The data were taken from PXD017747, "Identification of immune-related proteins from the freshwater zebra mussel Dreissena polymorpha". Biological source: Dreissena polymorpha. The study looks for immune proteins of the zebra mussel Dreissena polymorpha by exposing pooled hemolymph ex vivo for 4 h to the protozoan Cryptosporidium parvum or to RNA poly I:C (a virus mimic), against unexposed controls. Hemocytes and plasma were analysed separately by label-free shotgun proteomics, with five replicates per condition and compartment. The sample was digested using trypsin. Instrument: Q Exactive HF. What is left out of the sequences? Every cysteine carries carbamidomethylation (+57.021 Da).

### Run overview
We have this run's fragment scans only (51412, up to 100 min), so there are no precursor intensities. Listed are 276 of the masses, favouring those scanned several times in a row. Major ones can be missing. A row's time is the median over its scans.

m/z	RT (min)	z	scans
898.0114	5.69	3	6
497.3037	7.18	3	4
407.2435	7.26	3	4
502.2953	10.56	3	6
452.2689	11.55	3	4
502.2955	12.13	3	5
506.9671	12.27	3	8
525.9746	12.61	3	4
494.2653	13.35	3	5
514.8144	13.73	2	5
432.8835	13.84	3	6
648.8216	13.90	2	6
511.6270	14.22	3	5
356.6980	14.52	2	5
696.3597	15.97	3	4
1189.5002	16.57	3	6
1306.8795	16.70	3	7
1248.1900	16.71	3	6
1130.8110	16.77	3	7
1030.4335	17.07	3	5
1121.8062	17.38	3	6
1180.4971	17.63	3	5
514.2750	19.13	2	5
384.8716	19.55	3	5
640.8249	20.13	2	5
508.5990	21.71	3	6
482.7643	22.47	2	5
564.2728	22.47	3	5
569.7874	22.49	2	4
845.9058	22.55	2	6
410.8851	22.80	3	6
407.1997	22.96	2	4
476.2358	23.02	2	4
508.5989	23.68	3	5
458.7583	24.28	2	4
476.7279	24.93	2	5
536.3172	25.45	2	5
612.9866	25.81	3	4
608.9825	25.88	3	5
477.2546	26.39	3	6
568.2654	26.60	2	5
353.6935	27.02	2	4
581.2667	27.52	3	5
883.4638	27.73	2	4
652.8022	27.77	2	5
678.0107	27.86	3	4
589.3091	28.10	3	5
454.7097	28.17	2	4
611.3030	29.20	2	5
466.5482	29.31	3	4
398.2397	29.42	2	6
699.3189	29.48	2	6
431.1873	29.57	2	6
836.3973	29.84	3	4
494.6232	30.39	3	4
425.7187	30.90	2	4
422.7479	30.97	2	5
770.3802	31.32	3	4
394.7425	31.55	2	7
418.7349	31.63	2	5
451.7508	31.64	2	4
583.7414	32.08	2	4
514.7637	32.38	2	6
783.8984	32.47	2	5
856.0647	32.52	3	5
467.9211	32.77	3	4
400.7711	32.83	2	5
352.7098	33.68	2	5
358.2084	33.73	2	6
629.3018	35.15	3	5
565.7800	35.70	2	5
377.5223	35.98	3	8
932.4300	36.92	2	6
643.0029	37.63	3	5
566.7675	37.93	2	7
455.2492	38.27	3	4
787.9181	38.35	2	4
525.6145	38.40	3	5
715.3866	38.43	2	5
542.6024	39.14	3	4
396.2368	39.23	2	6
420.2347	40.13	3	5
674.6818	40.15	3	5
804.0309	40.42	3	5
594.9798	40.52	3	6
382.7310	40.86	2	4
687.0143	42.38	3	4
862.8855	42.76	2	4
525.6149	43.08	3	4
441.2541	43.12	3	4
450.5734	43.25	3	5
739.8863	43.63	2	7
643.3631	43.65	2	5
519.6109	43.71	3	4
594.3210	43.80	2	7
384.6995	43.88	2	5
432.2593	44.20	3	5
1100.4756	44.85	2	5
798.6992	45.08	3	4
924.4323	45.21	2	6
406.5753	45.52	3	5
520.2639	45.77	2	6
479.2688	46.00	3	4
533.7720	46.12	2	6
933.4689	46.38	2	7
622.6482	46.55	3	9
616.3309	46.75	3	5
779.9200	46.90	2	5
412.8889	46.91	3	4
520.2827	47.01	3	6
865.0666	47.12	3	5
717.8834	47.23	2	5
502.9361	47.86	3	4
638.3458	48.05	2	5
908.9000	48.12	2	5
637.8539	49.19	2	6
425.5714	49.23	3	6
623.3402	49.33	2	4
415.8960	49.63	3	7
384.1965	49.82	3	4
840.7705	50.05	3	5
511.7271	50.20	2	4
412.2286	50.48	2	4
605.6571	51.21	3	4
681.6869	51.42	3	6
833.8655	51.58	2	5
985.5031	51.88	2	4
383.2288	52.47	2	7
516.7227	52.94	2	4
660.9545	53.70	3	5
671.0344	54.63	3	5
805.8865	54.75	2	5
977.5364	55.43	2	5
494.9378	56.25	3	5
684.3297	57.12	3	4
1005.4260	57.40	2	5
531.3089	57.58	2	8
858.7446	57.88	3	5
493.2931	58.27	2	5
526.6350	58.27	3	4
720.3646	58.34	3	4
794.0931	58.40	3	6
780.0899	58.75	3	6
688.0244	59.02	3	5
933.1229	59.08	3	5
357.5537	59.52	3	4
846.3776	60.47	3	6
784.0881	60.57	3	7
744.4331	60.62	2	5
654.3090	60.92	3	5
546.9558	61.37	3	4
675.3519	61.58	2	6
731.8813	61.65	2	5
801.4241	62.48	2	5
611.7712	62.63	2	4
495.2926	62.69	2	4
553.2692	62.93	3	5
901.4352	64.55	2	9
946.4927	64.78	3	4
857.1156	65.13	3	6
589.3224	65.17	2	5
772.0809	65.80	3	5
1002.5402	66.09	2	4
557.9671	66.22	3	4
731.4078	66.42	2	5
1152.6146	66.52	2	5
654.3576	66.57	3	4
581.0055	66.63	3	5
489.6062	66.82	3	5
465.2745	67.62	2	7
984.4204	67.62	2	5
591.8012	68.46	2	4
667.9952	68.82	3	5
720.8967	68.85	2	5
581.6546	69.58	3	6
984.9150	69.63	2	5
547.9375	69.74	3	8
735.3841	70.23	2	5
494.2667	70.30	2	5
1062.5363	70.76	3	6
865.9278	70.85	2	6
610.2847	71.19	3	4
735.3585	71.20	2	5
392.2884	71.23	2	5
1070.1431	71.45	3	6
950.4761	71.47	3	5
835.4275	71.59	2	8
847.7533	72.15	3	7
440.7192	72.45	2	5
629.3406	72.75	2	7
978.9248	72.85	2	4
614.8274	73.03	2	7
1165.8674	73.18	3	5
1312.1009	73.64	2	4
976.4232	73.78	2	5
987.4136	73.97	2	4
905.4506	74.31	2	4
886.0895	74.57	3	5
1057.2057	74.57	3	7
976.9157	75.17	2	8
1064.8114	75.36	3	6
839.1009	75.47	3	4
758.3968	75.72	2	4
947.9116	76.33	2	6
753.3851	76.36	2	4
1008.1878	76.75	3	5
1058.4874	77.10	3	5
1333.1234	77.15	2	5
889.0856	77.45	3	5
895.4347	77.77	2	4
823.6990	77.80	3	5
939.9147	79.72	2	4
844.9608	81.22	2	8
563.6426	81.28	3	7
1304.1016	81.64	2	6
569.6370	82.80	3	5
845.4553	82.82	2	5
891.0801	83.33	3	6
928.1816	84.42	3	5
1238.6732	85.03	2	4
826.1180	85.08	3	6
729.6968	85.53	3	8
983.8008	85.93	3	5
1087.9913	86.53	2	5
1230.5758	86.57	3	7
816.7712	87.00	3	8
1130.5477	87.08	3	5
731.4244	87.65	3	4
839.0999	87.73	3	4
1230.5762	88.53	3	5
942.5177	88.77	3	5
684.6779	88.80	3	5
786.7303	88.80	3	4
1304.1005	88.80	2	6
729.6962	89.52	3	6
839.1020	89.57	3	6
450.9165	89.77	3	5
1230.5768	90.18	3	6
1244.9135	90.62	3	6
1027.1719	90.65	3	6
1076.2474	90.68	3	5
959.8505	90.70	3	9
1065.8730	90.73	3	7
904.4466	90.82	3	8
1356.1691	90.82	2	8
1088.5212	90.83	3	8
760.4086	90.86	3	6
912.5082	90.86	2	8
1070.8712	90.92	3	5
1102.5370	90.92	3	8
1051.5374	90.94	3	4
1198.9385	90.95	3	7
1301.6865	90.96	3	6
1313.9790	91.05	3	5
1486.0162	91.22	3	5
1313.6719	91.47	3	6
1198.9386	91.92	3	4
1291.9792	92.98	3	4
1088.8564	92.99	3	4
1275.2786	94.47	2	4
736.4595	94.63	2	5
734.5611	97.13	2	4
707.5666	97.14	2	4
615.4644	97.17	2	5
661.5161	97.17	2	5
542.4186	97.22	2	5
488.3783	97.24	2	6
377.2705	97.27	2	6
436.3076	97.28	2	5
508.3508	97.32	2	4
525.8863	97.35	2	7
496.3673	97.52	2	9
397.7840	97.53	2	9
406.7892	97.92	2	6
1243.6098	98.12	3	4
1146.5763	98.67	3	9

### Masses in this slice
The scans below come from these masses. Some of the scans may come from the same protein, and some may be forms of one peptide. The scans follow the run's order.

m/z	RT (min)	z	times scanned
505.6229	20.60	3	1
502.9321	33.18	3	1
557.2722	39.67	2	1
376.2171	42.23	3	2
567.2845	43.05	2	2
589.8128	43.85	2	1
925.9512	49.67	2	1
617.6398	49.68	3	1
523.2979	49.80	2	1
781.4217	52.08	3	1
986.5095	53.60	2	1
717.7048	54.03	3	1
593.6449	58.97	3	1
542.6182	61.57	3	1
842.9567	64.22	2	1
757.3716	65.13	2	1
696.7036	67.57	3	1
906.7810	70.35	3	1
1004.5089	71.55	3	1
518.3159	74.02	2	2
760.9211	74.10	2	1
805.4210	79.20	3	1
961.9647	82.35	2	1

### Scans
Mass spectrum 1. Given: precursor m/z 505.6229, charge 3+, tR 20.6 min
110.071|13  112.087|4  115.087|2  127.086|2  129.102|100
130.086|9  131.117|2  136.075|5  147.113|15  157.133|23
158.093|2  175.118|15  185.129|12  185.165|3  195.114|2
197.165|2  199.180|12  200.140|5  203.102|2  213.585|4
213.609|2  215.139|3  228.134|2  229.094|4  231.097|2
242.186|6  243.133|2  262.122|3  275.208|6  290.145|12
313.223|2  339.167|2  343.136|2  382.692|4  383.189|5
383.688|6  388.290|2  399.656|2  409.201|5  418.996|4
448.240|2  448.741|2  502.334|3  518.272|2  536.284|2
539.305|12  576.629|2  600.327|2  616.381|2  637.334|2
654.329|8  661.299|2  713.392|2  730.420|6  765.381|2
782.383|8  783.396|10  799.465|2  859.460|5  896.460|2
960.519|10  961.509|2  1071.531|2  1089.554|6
Peak annotations: 147.113 [y1+ +K] | 275.208 [y2+ +K] | 388.290 [y3+ +L] | 502.334 [y4+ +N] | 616.381 [y5+ +N] | 730.420 [y6+ +N] | 859.460 [y7+ +E] | 960.519 [y8+ +T] | 1089.554 [y9+ +E] | 637.334 [y11++ +AL] | 242.186 [b2+ +LK] | 313.223 [b3+ +A] | 129.102 [y1-H2O+] | 130.086 [y1-NH3+] | 713.392 [y6-NH3+] | 1071.531 [y9-H2O+]
Top candidate: LKALETENNNLKK (confidence 99%)

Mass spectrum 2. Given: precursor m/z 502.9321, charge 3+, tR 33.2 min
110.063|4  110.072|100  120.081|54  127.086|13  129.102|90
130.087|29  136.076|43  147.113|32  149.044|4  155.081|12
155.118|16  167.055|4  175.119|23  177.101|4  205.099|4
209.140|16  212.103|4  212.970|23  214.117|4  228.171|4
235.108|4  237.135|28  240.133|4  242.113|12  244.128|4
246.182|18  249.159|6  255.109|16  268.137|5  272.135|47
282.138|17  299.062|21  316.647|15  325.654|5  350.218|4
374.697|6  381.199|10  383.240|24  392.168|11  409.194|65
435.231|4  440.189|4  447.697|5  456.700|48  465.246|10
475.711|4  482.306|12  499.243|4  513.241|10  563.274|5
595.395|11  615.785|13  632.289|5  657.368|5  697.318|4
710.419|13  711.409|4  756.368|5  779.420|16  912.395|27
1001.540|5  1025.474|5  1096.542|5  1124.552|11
Peak annotations: 147.113 [y1+ +K] | 246.182 [y2+ +V] | 383.240 [y3+ +H] | 482.306 [y4+ +V] | 595.395 [y5+ +I] | 710.419 [y6+ +D] | 1001.540 [y9+ +GSF] | 272.135 [b2+ +DR] | 409.194 [b3+ +H] | 205.099 [b3++] | 563.274 [b5+ +PG] | 282.138 [b5++] | 325.654 [b6++ +S] | 912.395 [b8+ +FD] | 456.700 [b8++] | 1025.474 [b9+ +I] | 513.241 [b9++] | 1124.552 [b10+ +V] | 129.102 [y1-H2O+] | 130.087 [y1-NH3+] | 228.171 [y2-H2O+] | 255.109 [b2-NH3+] | 392.168 [b3-NH3+] | 632.289 [b6-H2O+] | 316.647 [b6-H2O++] | 447.697 [b8-H2O++] | 381.199 [a3+] | 127.086 [int. PG-CO] | 155.081 [int. PG] | 209.140 [int. VH-CO] | 235.108 [int. SF] | 237.135 [int. VH] | 242.113 [int. PGS] | 350.218 [int. IVH] | 465.246 [int. DIVH] | 110.072 [imm H] | 120.081 [imm F]
Top candidate: DRHPGSFDIVHVK (confidence 99%)

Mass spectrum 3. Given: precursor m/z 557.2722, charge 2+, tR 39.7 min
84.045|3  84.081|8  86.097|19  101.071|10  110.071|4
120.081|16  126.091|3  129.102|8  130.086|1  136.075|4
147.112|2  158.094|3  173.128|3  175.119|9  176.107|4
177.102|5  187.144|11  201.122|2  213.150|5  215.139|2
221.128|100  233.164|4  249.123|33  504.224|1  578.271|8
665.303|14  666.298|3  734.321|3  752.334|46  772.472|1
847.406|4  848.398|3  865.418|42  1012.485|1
Peak annotations: 175.119 [y1+ +R] | 578.271 [y5+] | 665.303 [y6+ +S] | 752.334 [y7+ +S] | 865.418 [y8+ +L] | 1012.485 [y9+ +F] | 249.123 [b2+ +TF] | 158.094 [y1-NH3+] | 504.224 [y4-NH3+] | 734.321 [y7-H2O+] | 847.406 [y8-H2O+] | 848.398 [y8-NH3+] | 221.128 [a2+] | 173.128 [int. LS-CO] | 201.122 [int. LS] | 86.097 [imm L/I] | 120.081 [imm F]
Top candidate: TFLSSGNTMR (confidence 99%)

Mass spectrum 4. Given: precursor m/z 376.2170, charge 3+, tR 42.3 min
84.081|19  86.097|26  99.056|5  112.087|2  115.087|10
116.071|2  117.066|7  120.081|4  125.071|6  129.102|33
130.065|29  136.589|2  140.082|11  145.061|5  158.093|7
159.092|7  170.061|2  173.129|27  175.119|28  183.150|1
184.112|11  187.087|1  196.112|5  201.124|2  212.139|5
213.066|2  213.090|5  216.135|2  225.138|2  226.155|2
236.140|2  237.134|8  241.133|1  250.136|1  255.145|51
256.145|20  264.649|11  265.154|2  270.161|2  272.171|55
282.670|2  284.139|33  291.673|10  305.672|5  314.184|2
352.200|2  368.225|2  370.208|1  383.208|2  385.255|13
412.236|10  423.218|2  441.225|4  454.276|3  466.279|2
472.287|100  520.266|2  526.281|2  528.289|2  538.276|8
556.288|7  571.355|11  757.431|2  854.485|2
Peak annotations: 175.119 [y1+ +R] | 272.171 [y2+ +P] | 136.589 [y2++] | 385.255 [y3+ +L] | 472.287 [y4+ +S] | 571.355 [y5+ +V] | 757.431 [y6+ +W] | 854.485 [y7+ +P] | 145.061 [b2+ +GS] | 370.208 [b4+ +KP] | 556.288 [b5+ +W] | 158.093 [y1-NH3+] | 368.225 [y3-NH3+] | 454.276 [y4-H2O+] | 255.145 [b3-H2O+] | 352.200 [b4-H2O+] | 538.276 [b5-H2O+] | 117.066 [a2+] | 528.289 [a5+] | 173.129 [int. SL-CO] | 201.124 [int. SL] | 216.135 [int. SK] | 226.155 [int. KP] | 256.145 [int. PW-CO] | 284.139 [int. PW] | 383.208 [int. PWV] | 412.236 [int. KPW] | 84.081 [imm K-NH3] | 86.097 [imm L/I] | 112.087 [imm R-NH3] | 159.092 [imm W]
Top candidate: GSKPWVSLPR (confidence 99%)

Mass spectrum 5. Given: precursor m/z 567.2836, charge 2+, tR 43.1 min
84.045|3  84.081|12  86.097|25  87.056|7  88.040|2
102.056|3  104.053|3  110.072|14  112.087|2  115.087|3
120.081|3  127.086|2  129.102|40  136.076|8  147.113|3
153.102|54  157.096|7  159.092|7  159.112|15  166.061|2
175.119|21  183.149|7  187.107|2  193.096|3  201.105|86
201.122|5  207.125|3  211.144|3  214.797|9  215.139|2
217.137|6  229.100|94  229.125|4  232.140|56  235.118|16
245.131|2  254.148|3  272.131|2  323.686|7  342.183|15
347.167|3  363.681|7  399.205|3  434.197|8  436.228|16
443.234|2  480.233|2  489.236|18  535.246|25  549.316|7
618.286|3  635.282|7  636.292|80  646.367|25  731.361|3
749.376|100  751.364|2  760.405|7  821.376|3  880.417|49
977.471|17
Peak annotations: 175.119 [y1+ +R] | 232.140 [y2+ +G] | 347.167 [y3+ +D] | 434.197 [y4+ +S] | 535.246 [y5+ +T] | 636.292 [y6+ +T] | 749.376 [y7+ +I] | 880.417 [y8+ +M] | 977.471 [y9+ +P] | 489.236 [y9++] | 157.096 [b2+ +GV] | 254.148 [b3+ +P] | 618.286 [y6-H2O+] | 731.361 [y7-H2O+] | 480.233 [y9-H2O++] | 129.102 [a2+] | 201.105 [int. PM-CO] | 215.139 [int. IT] | 217.137 [int. MI-CO] | 229.100 [int. PM] | 245.131 [int. MI] | 342.183 [int. PMI] | 443.234 [int. PMIT] | 86.097 [imm L/I] | 88.040 [imm D] | 104.053 [imm M] | 112.087 [imm R-NH3]
Top candidate: GVPMITTSDGR (confidence 99%)
Likely interfering peptide: SVPHTSETVNPIFNR (3+), giving 187.107 [b2+] | 436.228 [y3+] | 549.316 [y4+] | 646.367 [y5+] | 760.405 [y6+]

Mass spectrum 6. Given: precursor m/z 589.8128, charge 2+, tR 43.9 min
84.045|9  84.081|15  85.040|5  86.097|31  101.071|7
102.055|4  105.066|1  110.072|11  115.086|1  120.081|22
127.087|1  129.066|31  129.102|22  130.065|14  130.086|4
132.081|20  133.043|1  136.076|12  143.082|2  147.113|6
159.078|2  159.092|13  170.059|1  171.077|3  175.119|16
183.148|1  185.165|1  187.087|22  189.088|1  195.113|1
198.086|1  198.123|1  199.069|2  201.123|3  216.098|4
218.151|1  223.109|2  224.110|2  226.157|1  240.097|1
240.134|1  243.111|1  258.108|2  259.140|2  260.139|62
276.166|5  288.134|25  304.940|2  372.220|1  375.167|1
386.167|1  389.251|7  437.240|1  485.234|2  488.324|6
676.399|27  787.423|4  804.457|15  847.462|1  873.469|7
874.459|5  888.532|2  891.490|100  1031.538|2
Peak annotations: 175.119 [y1+ +R] | 276.166 [y2+ +T] | 389.251 [y3+ +L] | 488.324 [y4+ +V] | 676.399 [y6+ +ST] | 804.457 [y7+ +Q] | 891.490 [y8+ +S] | 288.134 [b2+ +TW] | 375.167 [b3+ +S] | 259.140 [y2-NH3+] | 874.459 [y8-NH3+] | 437.240 [y8-H2O++] | 260.139 [a2+] | 171.077 [int. ST-H2O] | 189.088 [int. ST] | 198.086 [int. SQ-H2O] | 201.123 [int. TV] | 216.098 [int. SQ] | 84.045 [imm Q-NH3] | 86.097 [imm L/I] | 101.071 [imm Q] | 159.092 [imm W]
Top candidate: TWSQSTVLTR (confidence 99%)

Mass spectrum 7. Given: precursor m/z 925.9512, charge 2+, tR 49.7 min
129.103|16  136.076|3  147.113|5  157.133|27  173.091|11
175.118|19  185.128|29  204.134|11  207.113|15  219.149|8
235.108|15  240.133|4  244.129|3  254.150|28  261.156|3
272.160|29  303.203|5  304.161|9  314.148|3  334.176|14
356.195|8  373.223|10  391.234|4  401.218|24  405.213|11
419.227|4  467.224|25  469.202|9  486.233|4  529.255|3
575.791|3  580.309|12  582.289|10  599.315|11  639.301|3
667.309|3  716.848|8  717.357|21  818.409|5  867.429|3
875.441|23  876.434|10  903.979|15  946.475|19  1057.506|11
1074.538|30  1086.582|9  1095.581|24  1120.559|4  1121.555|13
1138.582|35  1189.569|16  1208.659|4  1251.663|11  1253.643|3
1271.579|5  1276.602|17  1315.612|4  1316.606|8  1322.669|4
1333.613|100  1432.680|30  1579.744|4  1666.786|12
Peak annotations: 175.118 [y1+ +R] | 304.161 [y2+ +E] | 467.224 [y3+ +Y] | 580.309 [y4+ +I] | 717.357 [y5+ +H] | 818.409 [y6+ +T] | 875.441 [y7+ +G] | 946.475 [y8+ +A] | 1074.538 [y9+ +Q] | 1189.569 [y10+ +D] | 1276.602 [y11+ +S] | 1333.613 [y12+ +G] | 667.309 [y12++] | 1432.680 [y13+ +V] | 716.848 [y13++] | 1579.744 [y14+ +F] | 1666.786 [y15+ +S] | 185.128 [b2+ +AI] | 272.160 [b3+ +S] | 419.227 [b4+ +F] | 1271.579 [b13+] | 1057.506 [y9-NH3+] | 529.255 [y9-NH3++] | 1315.612 [y12-H2O+] | 1316.606 [y12-NH3+] | 254.150 [b3-H2O+] | 401.218 [b4-H2O+] | 157.133 [a2+] | 391.234 [a4+] | 207.113 [int. SF-CO] | 235.108 [int. SF] | 244.129 [int. VGS] | 334.176 [int. SFV] | 136.076 [imm Y]
Top candidate: AISFVGSDQAGTHIYER (confidence 99%)

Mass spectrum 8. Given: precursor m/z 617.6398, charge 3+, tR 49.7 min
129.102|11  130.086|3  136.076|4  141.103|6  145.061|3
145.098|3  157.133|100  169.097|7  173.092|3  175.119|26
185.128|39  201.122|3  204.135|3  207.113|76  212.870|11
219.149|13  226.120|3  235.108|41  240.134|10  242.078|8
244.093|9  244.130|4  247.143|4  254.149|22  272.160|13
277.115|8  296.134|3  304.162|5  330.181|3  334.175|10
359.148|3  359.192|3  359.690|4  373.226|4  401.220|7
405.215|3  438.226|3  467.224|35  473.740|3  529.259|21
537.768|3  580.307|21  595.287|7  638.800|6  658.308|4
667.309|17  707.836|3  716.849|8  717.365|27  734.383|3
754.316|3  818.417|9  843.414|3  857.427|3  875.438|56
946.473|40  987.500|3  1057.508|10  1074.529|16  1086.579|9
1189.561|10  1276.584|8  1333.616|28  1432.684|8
The same neutral mass as scan 7, at another charge and at about the same time. Recurring here: that scan's y8+, y9+, y10+, y11+, y12+, y12++, y13+ and y13++.
Peak annotations: 175.119 [y1+ +R] | 304.162 [y2+ +E] | 467.224 [y3+ +Y] | 580.307 [y4+ +I] | 717.365 [y5+ +H] | 359.192 [y5++] | 818.417 [y6+ +T] | 875.438 [y7+ +G] | 438.226 [y7++] | 946.473 [y8+ +A] | 473.740 [y8++] | 1074.529 [y9+ +Q] | 537.768 [y9++] | 1189.561 [y10+ +D] | 595.287 [y10++] | 1276.584 [y11+ +S] | 638.800 [y11++] | 1333.616 [y12+ +G] | 667.309 [y12++] | 1432.684 [y13+ +V] | 716.849 [y13++] | 185.128 [b2+ +AI] | 272.160 [b3+ +S] | 857.427 [y7-H2O+] | 1057.508 [y9-NH3+] | 529.259 [y9-NH3++] | 658.308 [y12-H2O++] | 707.836 [y13-H2O++] | 254.149 [b3-H2O+] | 401.220 [b4-H2O+] | 157.133 [a2+] | 145.061 [int. GS] | 201.122 [int. IS] | 207.113 [int. SF-CO] | 219.149 [int. FV-CO] | 226.120 [int. VGS-H2O] | 235.108 [int. SF] | 244.093 [int. DQ] | 244.130 [int. VGS] | 247.143 [int. FV] | 296.134 [int. GTH] | 334.175 [int. SFV] | 136.076 [imm Y]
Top candidate: AISFVGSDQAGTHIYER (confidence 99%)

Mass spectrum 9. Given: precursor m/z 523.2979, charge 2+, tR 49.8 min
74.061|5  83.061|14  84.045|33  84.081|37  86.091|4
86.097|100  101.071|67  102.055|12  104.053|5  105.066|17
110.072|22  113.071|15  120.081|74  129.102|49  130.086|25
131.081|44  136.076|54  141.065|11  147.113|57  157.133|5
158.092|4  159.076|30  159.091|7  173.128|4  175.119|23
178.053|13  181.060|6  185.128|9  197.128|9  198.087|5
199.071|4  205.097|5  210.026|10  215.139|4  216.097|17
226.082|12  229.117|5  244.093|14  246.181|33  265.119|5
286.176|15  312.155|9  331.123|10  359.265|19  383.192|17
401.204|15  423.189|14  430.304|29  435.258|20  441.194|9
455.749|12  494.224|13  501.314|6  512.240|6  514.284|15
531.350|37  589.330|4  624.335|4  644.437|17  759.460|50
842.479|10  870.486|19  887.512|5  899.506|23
Peak annotations: 147.113 [y1+ +K] | 246.181 [y2+ +V] | 359.265 [y3+ +L] | 430.304 [y4+ +A] | 531.350 [y5+ +T] | 644.437 [y6+ +L] | 759.460 [y7+ +D] | 887.512 [y8+ +Q] | 159.076 [b2+ +AS] | 129.102 [y1-H2O+] | 130.086 [y1-NH3+] | 870.486 [y8-NH3+] | 435.258 [y8-H2O++] | 141.065 [b2-H2O+] | 131.081 [a2+] | 157.133 [int. AL-CO] | 185.128 [int. AL] | 197.128 [int. LT-H2O] | 198.087 [int. SQ-H2O] | 215.139 [int. LT] | 216.097 [int. SQ] | 229.117 [int. DL] | 244.093 [int. QD] | 286.176 [int. LTA] | 331.123 [int. SQD] | 401.204 [int. DLTA] | 74.061 [imm T] | 84.045 [imm Q-NH3] | 84.081 [imm K-NH3] | 86.097 [imm L/I] | 101.071 [imm Q]
Top candidate: ASQDLTALVK (confidence 99%)

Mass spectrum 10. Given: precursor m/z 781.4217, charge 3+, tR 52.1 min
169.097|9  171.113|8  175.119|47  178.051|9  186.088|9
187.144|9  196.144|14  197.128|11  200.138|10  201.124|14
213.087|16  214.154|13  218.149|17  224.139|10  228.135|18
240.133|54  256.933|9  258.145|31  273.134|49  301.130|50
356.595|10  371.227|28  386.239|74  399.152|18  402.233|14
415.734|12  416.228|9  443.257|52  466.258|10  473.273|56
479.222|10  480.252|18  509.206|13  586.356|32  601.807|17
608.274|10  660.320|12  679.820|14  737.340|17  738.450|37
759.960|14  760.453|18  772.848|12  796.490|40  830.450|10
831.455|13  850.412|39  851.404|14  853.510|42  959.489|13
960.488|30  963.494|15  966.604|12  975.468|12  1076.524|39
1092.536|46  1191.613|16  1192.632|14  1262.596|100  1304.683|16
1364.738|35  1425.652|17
Peak annotations: 218.149 [y2+ +AK] | 386.239 [y4+ +PA] | 473.273 [y5+ +S] | 586.356 [y6+ +I] | 796.490 [y8+ +PL] | 853.510 [y9+ +G] | 966.604 [y10+ +L] | 1364.738 [y14+] | 200.138 [y2-H2O+] | 201.124 [y2-NH3+] | 228.135 [y5-H2O++] | 224.139 [b2-H2O+] | 830.450 [b8-H2O+] | 831.455 [b8-NH3+] | 415.734 [b8-H2O++] | 416.228 [b8-NH3++] | 960.488 [b9-NH3+] | 480.252 [b9-H2O++] | 679.820 [b13-NH3++] | 214.154 [a2+] | 240.133 [int. PAA] | 399.152 [int. PDAD]
Top candidate: QLKVNAGHEPDADLGPLISPAAK at M+1 (confidence 85%)

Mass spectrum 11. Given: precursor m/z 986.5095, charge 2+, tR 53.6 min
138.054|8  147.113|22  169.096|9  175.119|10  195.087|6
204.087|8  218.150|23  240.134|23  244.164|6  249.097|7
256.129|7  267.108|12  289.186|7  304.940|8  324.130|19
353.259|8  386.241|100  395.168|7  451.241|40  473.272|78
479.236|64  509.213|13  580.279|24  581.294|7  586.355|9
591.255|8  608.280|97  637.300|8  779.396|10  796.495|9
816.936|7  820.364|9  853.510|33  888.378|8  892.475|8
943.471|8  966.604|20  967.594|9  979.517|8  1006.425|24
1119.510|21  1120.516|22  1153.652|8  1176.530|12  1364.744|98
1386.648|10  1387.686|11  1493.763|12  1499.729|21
Peak annotations: 147.113 [y1+ +K] | 218.150 [y2+ +A] | 289.186 [y3+ +A] | 386.241 [y4+ +P] | 473.272 [y5+ +S] | 586.355 [y6+ +I] | 796.495 [y8+ +PL] | 853.510 [y9+ +G] | 966.604 [y10+ +L] | 1364.744 [y14+] | 1493.763 [y15+ +E] | 479.236 [b5+] | 608.280 [b6+ +E] | 820.364 [b8+ +PD] | 1006.425 [b10+ +AD] | 1119.510 [b11+ +L] | 1176.530 [b12+ +G] | 637.300 [b13++ +P] | 1386.648 [b14+ +L] | 1499.729 [b15+ +I] | 591.255 [b6-NH3+] | 451.241 [a5+] | 169.096 [int. PA] | 195.087 [int. GH] | 240.134 [int. PAA] | 249.097 [int. HE-H2O] | 256.129 [int. SPA] | 267.108 [int. HE] | 324.130 [int. GHE] | 395.168 [int. AGHE] | 1120.516 [b11+ isotope]
Top candidate: VNAGHEPDADLGPLISPAAK (confidence 99%)

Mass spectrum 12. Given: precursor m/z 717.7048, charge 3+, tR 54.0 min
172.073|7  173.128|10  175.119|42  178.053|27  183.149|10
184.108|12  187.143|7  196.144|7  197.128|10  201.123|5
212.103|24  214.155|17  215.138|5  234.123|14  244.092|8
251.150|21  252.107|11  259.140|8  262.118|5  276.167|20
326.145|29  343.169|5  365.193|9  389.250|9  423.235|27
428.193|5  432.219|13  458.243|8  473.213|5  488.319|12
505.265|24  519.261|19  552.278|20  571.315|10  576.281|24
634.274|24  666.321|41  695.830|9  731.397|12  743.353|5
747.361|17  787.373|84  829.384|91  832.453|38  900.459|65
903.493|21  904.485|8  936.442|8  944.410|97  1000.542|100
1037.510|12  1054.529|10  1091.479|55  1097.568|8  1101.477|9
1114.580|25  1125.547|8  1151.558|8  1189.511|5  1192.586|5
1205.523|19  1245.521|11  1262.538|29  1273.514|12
Peak annotations: 175.119 [y1+ +R] | 276.167 [y2+ +T] | 389.250 [y3+ +I] | 488.319 [y4+ +V] | 731.397 [y6+ +NE] | 832.453 [y7+ +T] | 903.493 [y8+ +A] | 1000.542 [y9+ +P] | 1114.580 [y10+ +N] | 787.373 [b6+] | 900.459 [b7+ +L] | 1037.510 [b8+ +H] | 519.261 [b8++] | 1151.558 [b9+ +N] | 576.281 [b9++] | 259.140 [y2-NH3+] | 365.193 [int. LHN]
Top candidate: TDRWIDLHNPATNEVITR (confidence 99%)

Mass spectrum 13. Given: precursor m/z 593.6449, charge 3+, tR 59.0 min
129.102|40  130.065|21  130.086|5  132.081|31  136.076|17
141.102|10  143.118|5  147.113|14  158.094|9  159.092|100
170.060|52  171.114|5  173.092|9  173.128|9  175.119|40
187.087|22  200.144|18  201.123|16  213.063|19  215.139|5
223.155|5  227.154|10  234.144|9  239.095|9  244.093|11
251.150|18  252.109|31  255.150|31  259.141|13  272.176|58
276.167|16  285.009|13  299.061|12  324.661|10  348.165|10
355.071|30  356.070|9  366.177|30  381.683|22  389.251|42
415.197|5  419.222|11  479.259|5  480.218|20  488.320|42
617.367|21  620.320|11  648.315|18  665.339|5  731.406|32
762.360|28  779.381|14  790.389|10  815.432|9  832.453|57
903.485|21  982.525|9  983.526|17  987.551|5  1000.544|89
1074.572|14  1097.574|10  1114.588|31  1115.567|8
Compared with scan 12, the neutral mass is about 372.18 Da lighter. Recurring here: scan 12's y2+, y3+, y4+, y6+, y7+, y8+, y9+ and y10+. Moved by the same mass: that scan's b6+ to 415.197 (b3+ here), b8+ to 665.339 (b5+ here), b9+ to 779.381 (b6+ here).
Peak annotations: 175.119 [y1+ +R] | 276.167 [y2+ +T] | 389.251 [y3+ +I] | 488.320 [y4+ +V] | 617.367 [y5+ +E] | 731.406 [y6+ +N] | 832.453 [y7+ +T] | 903.485 [y8+ +A] | 1000.544 [y9+ +P] | 1114.588 [y10+ +N] | 415.197 [b3+ +WID] | 665.339 [b5+ +LH] | 779.381 [b6+ +N] | 158.094 [y1-NH3+] | 259.141 [y2-NH3+] | 815.432 [y7-NH3+] | 982.525 [y9-H2O+] | 762.360 [b6-NH3+] | 381.683 [b6-NH3++] | 272.176 [a2+] | 173.092 [int. AT] | 215.139 [int. IT] | 223.155 [int. LH-CO] | 244.093 [int. NE] | 251.150 [int. LH] | 252.109 [int. HN] | 366.177 [int. DLH] | 479.259 [int. IDLH] | 480.218 [int. DLHN] | 159.092 [imm W]
Top candidate: WIDLHNPATNEVITR (confidence 99%)

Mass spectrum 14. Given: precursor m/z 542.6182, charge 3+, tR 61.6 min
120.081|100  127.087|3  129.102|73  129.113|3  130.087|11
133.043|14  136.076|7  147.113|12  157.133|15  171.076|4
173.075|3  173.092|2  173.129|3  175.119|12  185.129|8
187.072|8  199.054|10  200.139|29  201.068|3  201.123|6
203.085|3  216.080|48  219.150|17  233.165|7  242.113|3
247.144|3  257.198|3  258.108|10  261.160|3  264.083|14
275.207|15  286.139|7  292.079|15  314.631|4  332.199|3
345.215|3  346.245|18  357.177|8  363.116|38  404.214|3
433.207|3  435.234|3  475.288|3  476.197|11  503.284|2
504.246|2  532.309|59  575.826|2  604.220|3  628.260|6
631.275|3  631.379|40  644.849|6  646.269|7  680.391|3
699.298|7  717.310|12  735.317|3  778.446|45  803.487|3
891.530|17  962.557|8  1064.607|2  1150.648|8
Peak annotations: 147.113 [y1+ +K] | 275.207 [y2+ +K] | 346.245 [y3+ +A] | 475.288 [y4+ +E] | 532.309 [y5+ +G] | 631.379 [y6+ +V] | 778.446 [y7+ +F] | 891.530 [y8+ +L] | 1150.648 [y11+ +STA] | 575.826 [y11++] | 292.079 [b2+ +CM] | 363.116 [b3+ +A] | 476.197 [b4+ +L] | 735.317 [b7+ +STA] | 129.102 [y1-H2O+] | 130.087 [y1-NH3+] | 257.198 [y2-H2O+] | 646.269 [b6-H2O+] | 717.310 [b7-H2O+] | 133.043 [a1+] | 264.083 [a2+] | 157.133 [int. AL-CO] | 173.092 [int. TA] | 173.129 [int. LS-CO] | 185.129 [int. AL] | 187.072 [int. GE] | 200.139 [int. AK] | 201.123 [int. LS] | 203.085 [int. MA] | 219.150 [int. FV-CO] | 233.165 [int. LF-CO] | 247.144 [int. FV] | 258.108 [int. GEA] | 261.160 [int. LF] | 286.139 [int. VGE] | 332.199 [int. ALF] | 357.177 [int. VGEA] | 433.207 [int. FVGE] | 120.081 [imm F]
Top candidate: CMALSTALFVGEAKK (confidence 99%)

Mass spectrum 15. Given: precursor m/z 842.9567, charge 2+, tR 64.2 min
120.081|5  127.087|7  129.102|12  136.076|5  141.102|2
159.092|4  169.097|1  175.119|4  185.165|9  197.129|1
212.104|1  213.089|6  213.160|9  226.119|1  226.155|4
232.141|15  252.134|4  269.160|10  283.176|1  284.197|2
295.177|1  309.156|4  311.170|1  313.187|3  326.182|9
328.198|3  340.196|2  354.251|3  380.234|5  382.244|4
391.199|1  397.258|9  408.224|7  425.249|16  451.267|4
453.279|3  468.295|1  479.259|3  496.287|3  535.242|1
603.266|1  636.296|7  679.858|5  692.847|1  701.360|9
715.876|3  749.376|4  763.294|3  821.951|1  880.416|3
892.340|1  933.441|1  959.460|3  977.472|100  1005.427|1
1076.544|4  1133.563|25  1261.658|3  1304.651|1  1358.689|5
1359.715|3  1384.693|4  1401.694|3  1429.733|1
Against scan 5, the neutral mass is about 551.35 Da heavier. Recurring here: scan 5's y1+, y2+, y5+, y6+, y7+, y8+ and y9+.
Peak annotations: 175.119 [y1+ +R] | 232.141 [y2+ +G] | 535.242 [y5+ +TSD] | 636.296 [y6+ +T] | 749.376 [y7+ +I] | 880.416 [y8+ +M] | 977.472 [y9+ +P] | 1076.544 [y10+ +V] | 1133.563 [y11+ +G] | 1304.651 [y12+ +K(carb)] | 1401.694 [y13+ +P] | 701.360 [y13++] | 213.160 [b2+ +LV] | 284.197 [b3+ +A] | 959.460 [y9-H2O+] | 1384.693 [y13-NH3+] | 692.847 [y13-NH3++] | 185.165 [a2+] | 141.102 [int. AP-CO] | 169.097 [int. AP] | 197.129 [int. VP] | 269.160 [int. PK(carb)] | 326.182 [int. PK(carb)G] | 328.198 [int. K(carb)GV] | 340.196 [int. APK(carb)] | 425.249 [int. PK(carb)GV]
Top candidate: LVAPK(carb)GVPMITTSDGR (confidence 90%)

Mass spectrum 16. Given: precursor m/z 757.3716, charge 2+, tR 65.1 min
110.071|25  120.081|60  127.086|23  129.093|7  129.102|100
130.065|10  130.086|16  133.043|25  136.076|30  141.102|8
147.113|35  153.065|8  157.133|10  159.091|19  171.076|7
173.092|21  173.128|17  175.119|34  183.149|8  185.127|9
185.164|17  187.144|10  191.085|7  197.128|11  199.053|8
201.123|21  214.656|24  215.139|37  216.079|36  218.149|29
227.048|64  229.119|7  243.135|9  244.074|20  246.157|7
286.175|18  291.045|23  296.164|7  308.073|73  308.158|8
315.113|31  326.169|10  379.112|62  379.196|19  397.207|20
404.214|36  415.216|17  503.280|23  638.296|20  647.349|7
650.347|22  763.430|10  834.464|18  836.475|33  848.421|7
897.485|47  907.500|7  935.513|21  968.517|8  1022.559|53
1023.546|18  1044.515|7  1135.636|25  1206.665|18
Peak annotations: 147.113 [y1+ +K] | 218.149 [y2+ +A] | 404.214 [y4+ +GE] | 503.280 [y5+ +V] | 650.347 [y6+ +F] | 763.430 [y7+ +L] | 834.464 [y8+ +A] | 935.513 [y9+ +T] | 1022.559 [y10+ +S] | 1135.636 [y11+ +L] | 1206.665 [y12+ +A] | 308.073 [b2+ +CM(ox)] | 379.112 [b3+ +A] | 129.102 [y1-H2O+] | 130.086 [y1-NH3+] | 201.123 [y2-NH3+] | 244.074 [b2-CH4SO+] | 315.113 [b3-CH4SO+] | 133.043 [a1+] | 286.175 [int. TAL] | 120.081 [imm F]
Top candidate: CM(ox)ALSTALFVGEAK (confidence 99%)

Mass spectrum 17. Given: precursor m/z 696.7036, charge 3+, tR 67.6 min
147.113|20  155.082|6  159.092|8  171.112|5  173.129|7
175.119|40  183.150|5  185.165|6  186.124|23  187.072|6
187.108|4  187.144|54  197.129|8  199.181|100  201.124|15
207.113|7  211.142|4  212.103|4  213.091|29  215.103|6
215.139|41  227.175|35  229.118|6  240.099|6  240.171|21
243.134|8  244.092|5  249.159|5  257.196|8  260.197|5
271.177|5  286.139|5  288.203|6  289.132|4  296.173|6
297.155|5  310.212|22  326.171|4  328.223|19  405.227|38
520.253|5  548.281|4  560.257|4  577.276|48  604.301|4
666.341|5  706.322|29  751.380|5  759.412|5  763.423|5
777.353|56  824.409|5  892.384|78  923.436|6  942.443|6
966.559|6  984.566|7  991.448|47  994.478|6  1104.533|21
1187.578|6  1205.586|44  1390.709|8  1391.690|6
Peak annotations: 175.119 [y1+ +R] | 405.227 [y3+ +VM] | 520.253 [y4+ +D] | 577.276 [y5+ +G] | 706.322 [y6+ +E] | 777.353 [y7+ +A] | 892.384 [y8+ +D] | 991.448 [y9+ +V] | 1104.533 [y10+ +L] | 1205.586 [y11+ +T] | 1390.709 [y13+ +GK] | 824.409 [y15++ +EQ] | 227.175 [b2+ +LI] | 328.223 [b3+ +T] | 984.566 [b9+] | 289.132 [y2-NH3+] | 560.257 [y5-NH3+] | 1187.578 [y11-H2O+] | 751.380 [y14-NH3++] | 310.212 [b3-H2O+] | 966.559 [b9-H2O+] | 199.181 [a2+] | 186.124 [int. GK] | 187.072 [int. DA] | 187.108 [int. VD-CO] | 187.144 [int. IT-CO] | 197.129 [int. IT-H2O] | 215.103 [int. VD] | 215.139 [int. IT] | 243.134 [int. LE] | 286.139 [int. VDA]
Top candidate: LITLEQGKTLVDAEGDVMR (confidence 99%)

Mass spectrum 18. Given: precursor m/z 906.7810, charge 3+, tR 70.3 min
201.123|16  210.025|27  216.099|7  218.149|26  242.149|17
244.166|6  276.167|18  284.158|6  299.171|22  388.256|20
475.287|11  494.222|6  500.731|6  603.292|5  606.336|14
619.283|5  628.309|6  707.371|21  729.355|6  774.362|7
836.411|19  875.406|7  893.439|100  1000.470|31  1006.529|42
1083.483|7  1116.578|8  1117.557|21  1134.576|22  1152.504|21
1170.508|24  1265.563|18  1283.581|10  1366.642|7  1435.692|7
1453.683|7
Peak annotations: 218.149 [y2+ +AK] | 388.256 [y4+ +GI] | 475.287 [y5+ +S] | 606.336 [y6+ +M] | 707.371 [y7+ +T] | 836.411 [y8+ +E] | 893.439 [y9+ +G] | 1006.529 [y10+ +L] | 1134.576 [y11+ +Q] | 299.171 [b3+ +GLQ] | 1083.483 [b9+] | 1170.508 [b10+ +S] | 1283.581 [b11+ +I] | 201.123 [y2-NH3+] | 1116.578 [y11-H2O+] | 1117.557 [y11-NH3+] | 1152.504 [b10-H2O+] | 1265.563 [b11-H2O+] | 1366.642 [b12-H2O+] | 1453.683 [b13-H2O+] | 242.149 [int. LQ]
Top candidate: GLQVVEHCCSITSLQLGETMSGIAK (confidence 99%)

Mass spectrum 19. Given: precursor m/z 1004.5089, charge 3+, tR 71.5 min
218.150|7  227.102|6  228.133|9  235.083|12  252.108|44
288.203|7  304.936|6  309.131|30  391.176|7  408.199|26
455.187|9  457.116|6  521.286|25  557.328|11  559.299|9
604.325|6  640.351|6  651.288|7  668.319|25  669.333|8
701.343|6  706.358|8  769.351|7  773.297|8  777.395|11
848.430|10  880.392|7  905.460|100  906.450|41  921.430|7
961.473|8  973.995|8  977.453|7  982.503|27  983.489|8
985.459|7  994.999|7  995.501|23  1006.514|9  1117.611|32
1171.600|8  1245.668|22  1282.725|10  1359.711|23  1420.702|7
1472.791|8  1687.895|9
Peak annotations: 559.299 [y6+] | 706.358 [y7+ +F] | 777.395 [y8+ +A] | 848.430 [y9+ +A] | 905.460 [y10+ +G] | 1117.611 [y12+ +LV] | 1245.668 [y13+ +Q] | 1359.711 [y14+ +N] | 1472.791 [y15+ +L] | 1687.895 [y17+ +NT] | 1171.600 [y23++] | 252.108 [b2+ +NH] | 309.131 [b3+ +G] | 408.199 [b4+ +V] | 521.286 [b5+ +I] | 668.319 [b6+ +M(ox)] | 880.392 [b8+ +PD] | 769.351 [b14++] | 235.083 [b2-NH3+] | 391.176 [b4-NH3+] | 651.288 [b6-NH3+] | 982.503 [precursor-CH4SO+++] | 228.133 [int. LN]
Top candidate: NHGVIM(ox)PDANKENTLNQLVGAAFGAAGQR at M+2 (confidence 99%)

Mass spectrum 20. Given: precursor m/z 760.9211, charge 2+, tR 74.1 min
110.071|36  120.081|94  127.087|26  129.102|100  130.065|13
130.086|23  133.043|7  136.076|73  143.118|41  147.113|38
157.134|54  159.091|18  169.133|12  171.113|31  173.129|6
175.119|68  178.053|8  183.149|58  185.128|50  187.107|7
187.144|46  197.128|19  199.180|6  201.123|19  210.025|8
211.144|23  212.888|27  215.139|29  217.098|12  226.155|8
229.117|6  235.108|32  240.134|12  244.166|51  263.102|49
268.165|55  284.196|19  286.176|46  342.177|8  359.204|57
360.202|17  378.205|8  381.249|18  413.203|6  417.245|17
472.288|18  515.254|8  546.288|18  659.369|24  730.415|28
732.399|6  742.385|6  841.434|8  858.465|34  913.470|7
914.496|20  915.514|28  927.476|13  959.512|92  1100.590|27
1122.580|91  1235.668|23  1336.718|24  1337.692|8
Peak annotations: 175.119 [y1+ +R] | 417.245 [y3+ +LE] | 546.288 [y4+ +E] | 659.369 [y5+ +L] | 730.415 [y6+ +A] | 858.465 [y7+ +Q] | 959.512 [y8+ +T] | 1122.580 [y9+ +Y] | 1235.668 [y10+ +L] | 1336.718 [y11+ +T] | 185.128 [b2+ +AI] | 286.176 [b3+ +T] | 841.434 [y7-NH3+] | 268.165 [b3-H2O+] | 381.249 [b4-H2O+] | 157.134 [a2+] | 378.205 [int. TLY] | 136.076 [imm Y]
Top candidate: AITLYTQALELER (confidence 99%)

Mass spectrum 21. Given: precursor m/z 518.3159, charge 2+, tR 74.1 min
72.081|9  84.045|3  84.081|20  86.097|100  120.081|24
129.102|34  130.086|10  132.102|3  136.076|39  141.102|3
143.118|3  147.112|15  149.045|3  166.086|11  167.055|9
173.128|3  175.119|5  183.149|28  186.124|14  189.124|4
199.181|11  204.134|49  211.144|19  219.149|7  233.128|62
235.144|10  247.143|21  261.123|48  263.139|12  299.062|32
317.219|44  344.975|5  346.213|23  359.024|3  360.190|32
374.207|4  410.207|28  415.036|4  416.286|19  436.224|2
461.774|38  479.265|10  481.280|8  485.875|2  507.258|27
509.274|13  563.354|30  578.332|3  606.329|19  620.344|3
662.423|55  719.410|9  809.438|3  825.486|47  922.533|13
Peak annotations: 147.112 [y1+ +K] | 204.134 [y2+ +G] | 317.219 [y3+ +I] | 416.286 [y4+ +V] | 563.354 [y5+ +F] | 662.423 [y6+ +V] | 825.486 [y7+ +Y] | 922.533 [y8+ +P] | 461.774 [y8++] | 211.144 [b2+ +LP] | 374.207 [b3+ +Y] | 620.344 [b5+ +VF] | 719.410 [b6+ +V] | 129.102 [y1-H2O+] | 130.086 [y1-NH3+] | 186.124 [y2-H2O+] | 183.149 [a2+] | 346.213 [a3+] | 219.149 [int. VF-CO] | 233.128 [int. PY-CO] | 235.144 [int. YV-CO] | 247.143 [int. VF] | 261.123 [int. PY] | 263.139 [int. YV] | 360.190 [int. PYV] | 410.207 [int. YVF] | 507.258 [int. PYVF] | 509.274 [int. YVFV] | 606.329 [int. PYVFV] | 72.081 [imm V] | 84.081 [imm K-NH3] | 86.097 [imm L/I] | 120.081 [imm F] | 136.076 [imm Y]
Top candidate: LPYVFVIGK (confidence 99%)

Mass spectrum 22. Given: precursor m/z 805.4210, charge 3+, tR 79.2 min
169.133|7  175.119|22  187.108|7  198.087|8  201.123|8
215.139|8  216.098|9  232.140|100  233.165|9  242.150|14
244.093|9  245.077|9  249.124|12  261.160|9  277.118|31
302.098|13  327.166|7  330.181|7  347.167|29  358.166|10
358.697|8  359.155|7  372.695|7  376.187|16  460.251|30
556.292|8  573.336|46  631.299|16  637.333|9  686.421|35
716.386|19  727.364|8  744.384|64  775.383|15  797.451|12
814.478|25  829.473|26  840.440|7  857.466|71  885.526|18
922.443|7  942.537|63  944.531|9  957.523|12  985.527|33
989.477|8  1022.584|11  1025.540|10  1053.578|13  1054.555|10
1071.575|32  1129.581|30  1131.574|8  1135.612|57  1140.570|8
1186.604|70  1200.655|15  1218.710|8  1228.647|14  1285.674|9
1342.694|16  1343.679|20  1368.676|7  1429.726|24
Peak annotations: 175.119 [y1+ +R] | 232.140 [y2+ +G] | 347.167 [y3+ +D] | 460.251 [y4+ +L] | 573.336 [y5+ +L] | 686.421 [y6+ +L] | 814.478 [y7+ +Q] | 942.537 [y9+ +GA] | 1071.575 [y10+ +E] | 1186.604 [y11+ +D] | 1285.674 [y12+ +V] | 1342.694 [y13+ +G] | 1429.726 [y14+ +S] | 631.299 [b5+] | 744.384 [b6+ +L] | 372.695 [b6++] | 857.466 [b7+ +I] | 985.527 [b8+ +Q] | 1129.581 [b10+ +SG] | 1228.647 [b11+ +V] | 1343.679 [b12+ +D] | 797.451 [y7-NH3+] | 1053.578 [y10-H2O+] | 840.440 [b7-NH3+] | 1054.555 [b9-H2O+] | 556.292 [b10-H2O++] | 1025.540 [b19-H2O++] | 716.386 [a6+] | 829.473 [a7+] | 1200.655 [a11+] | 198.087 [int. QS-H2O] | 201.123 [int. SL] | 216.098 [int. QS] | 242.150 [int. IQ] | 245.077 [int. DE] | 302.098 [int. DEG] | 359.155 [int. SGVD]
Top candidate: QRVCSLIQSGVDEGAQLLLDGR (confidence 99%)

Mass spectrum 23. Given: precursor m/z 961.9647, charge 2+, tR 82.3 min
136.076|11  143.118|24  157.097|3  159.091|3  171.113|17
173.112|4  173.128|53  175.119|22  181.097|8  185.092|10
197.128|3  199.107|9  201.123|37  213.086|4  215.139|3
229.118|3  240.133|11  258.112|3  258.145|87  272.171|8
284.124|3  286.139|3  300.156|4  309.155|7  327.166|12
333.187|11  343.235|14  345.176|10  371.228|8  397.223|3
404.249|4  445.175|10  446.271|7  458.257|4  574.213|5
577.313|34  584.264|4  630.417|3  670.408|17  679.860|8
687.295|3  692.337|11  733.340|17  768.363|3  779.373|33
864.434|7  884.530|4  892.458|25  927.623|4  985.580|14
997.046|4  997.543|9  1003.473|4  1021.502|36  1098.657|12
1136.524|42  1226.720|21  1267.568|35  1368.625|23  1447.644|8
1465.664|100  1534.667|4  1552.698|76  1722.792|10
Peak annotations: 175.119 [y1+ +R] | 333.187 [y3+ +GT] | 446.271 [y4+ +L] | 577.313 [y5+ +M] | 692.337 [y6+ +D] | 779.373 [y7+ +S] | 892.458 [y8+ +I] | 1021.502 [y9+ +E] | 1136.524 [y10+ +D] | 1267.568 [y11+ +M] | 1368.625 [y12+ +T] | 1465.664 [y13+ +P] | 733.340 [y13++] | 1552.698 [y14+ +S] | 1722.792 [y16+ +GI] | 201.123 [b2+ +SI] | 258.145 [b3+ +G] | 371.228 [b4+ +I] | 458.257 [b5+ +S] | 1003.473 [y9-H2O+] | 1447.644 [y13-H2O+] | 1534.667 [y14-H2O+] | 240.133 [b3-H2O+] | 173.128 [a2+] | 343.235 [a4+] | 143.118 [int. IG-CO] | 157.097 [int. SP-CO] | 171.113 [int. IG] | 181.097 [int. PT-H2O] | 185.092 [int. SP] | 199.107 [int. PT] | 286.139 [int. SPT] | 445.175 [int. PTMD] | 574.213 [int. PTMDE]
Top candidate: SIGISPTMDEISDMLGTR (confidence 99%)

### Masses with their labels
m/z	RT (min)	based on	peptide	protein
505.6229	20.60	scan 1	LKALETENNNLKK	Translation elongation factor EF1B beta/delta subunit guanine nucleotide exchange domain-containing protein (A0A9D4GVE3)
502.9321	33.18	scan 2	DRHPGSFDIVHVK	40S ribosomal protein S4 (A0A9D4HLY9)
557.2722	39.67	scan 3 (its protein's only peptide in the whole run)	TFLSSGNTMR	Uncharacterized protein (A0A9D4NGC9) (rests on one peptide)
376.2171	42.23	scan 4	GSKPWVSLPR	40S ribosomal protein S4 (A0A9D4HLY9)
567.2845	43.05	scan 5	GVPMITTSDGR	40S ribosomal protein S4 (A0A9D4HLY9)
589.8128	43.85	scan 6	TWSQSTVLTR	methylmalonate-semialdehyde dehydrogenase (CoA acylating) (A0A9D4L5R8)
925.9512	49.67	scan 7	AISFVGSDQAGTHIYER	methylmalonate-semialdehyde dehydrogenase (CoA acylating) (A0A9D4L5R8)
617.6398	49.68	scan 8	AISFVGSDQAGTHIYER	methylmalonate-semialdehyde dehydrogenase (CoA acylating) (A0A9D4L5R8)
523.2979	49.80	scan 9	ASQDLTALVK	Translation elongation factor EF1B beta/delta subunit guanine nucleotide exchange domain-containing protein (A0A9D4GVE3)
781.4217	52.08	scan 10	QLKVNAGHEPDADLGPLISPAAK at M+1	methylmalonate-semialdehyde dehydrogenase (CoA acylating) (A0A9D4L5R8)
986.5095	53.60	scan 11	VNAGHEPDADLGPLISPAAK	methylmalonate-semialdehyde dehydrogenase (CoA acylating) (A0A9D4L5R8)
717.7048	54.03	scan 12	TDRWIDLHNPATNEVITR	methylmalonate-semialdehyde dehydrogenase (CoA acylating) (A0A9D4L5R8)
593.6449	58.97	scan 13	WIDLHNPATNEVITR	methylmalonate-semialdehyde dehydrogenase (CoA acylating) (A0A9D4L5R8)
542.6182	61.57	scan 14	CMALSTALFVGEAKK	methylmalonate-semialdehyde dehydrogenase (CoA acylating) (A0A9D4L5R8)
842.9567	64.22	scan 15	LVAPK(carb)GVPMITTSDGR	40S ribosomal protein S4 (A0A9D4HLY9)
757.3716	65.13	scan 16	CM(ox)ALSTALFVGEAK	methylmalonate-semialdehyde dehydrogenase (CoA acylating) (A0A9D4L5R8)
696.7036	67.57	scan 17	LITLEQGKTLVDAEGDVMR	methylmalonate-semialdehyde dehydrogenase (CoA acylating) (A0A9D4L5R8)
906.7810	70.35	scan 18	GLQVVEHCCSITSLQLGETMSGIAK	methylmalonate-semialdehyde dehydrogenase (CoA acylating) (A0A9D4L5R8)
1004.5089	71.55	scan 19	NHGVIM(ox)PDANKENTLNQLVGAAFGAAGQR at M+2	methylmalonate-semialdehyde dehydrogenase (CoA acylating) (A0A9D4L5R8)
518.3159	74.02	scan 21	LPYVFVIGK	40S ribosomal protein S4 (A0A9D4HLY9)
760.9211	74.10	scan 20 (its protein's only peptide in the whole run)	AITLYTQALELER	Suppressor of G2 allele of SKP1 (A0A9D4H8V2) (rests on one peptide)
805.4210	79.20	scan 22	QRVCSLIQSGVDEGAQLLLDGR	methylmalonate-semialdehyde dehydrogenase (CoA acylating) (A0A9D4L5R8)
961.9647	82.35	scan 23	SIGISPTMDEISDMLGTR	EF-hand domain-containing protein (A0A9D4L7Y8)

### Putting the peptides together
- Scans 1 and 9: 2 peptides of Translation elongation factor EF1B beta/delta subunit guanine nucleotide exchange domain-containing protein (DPMN_124029, A0A9D4GVE3). These scans cover residues 86-108 of its 268 residues.
- Scans 2, 4, 5, 15 and 21: 5 peptides of 40S ribosomal protein S4 (DPMN_049234, A0A9D4HLY9). These scans cover residues 131-146, 200-212 and 223-241 of its 262 residues.
- Scans 6, 7, 8, 10, 11, 12, 13, 14, 16, 17, 18, 19 and 22: 12 peptides of methylmalonate-semialdehyde dehydrogenase (CoA acylating) (DPMN_094828, A0A9D4L5R8). These scans cover residues 41-58, 80-89, 110-153, 244-260, 276-319 and 330-374 of its 522 residues.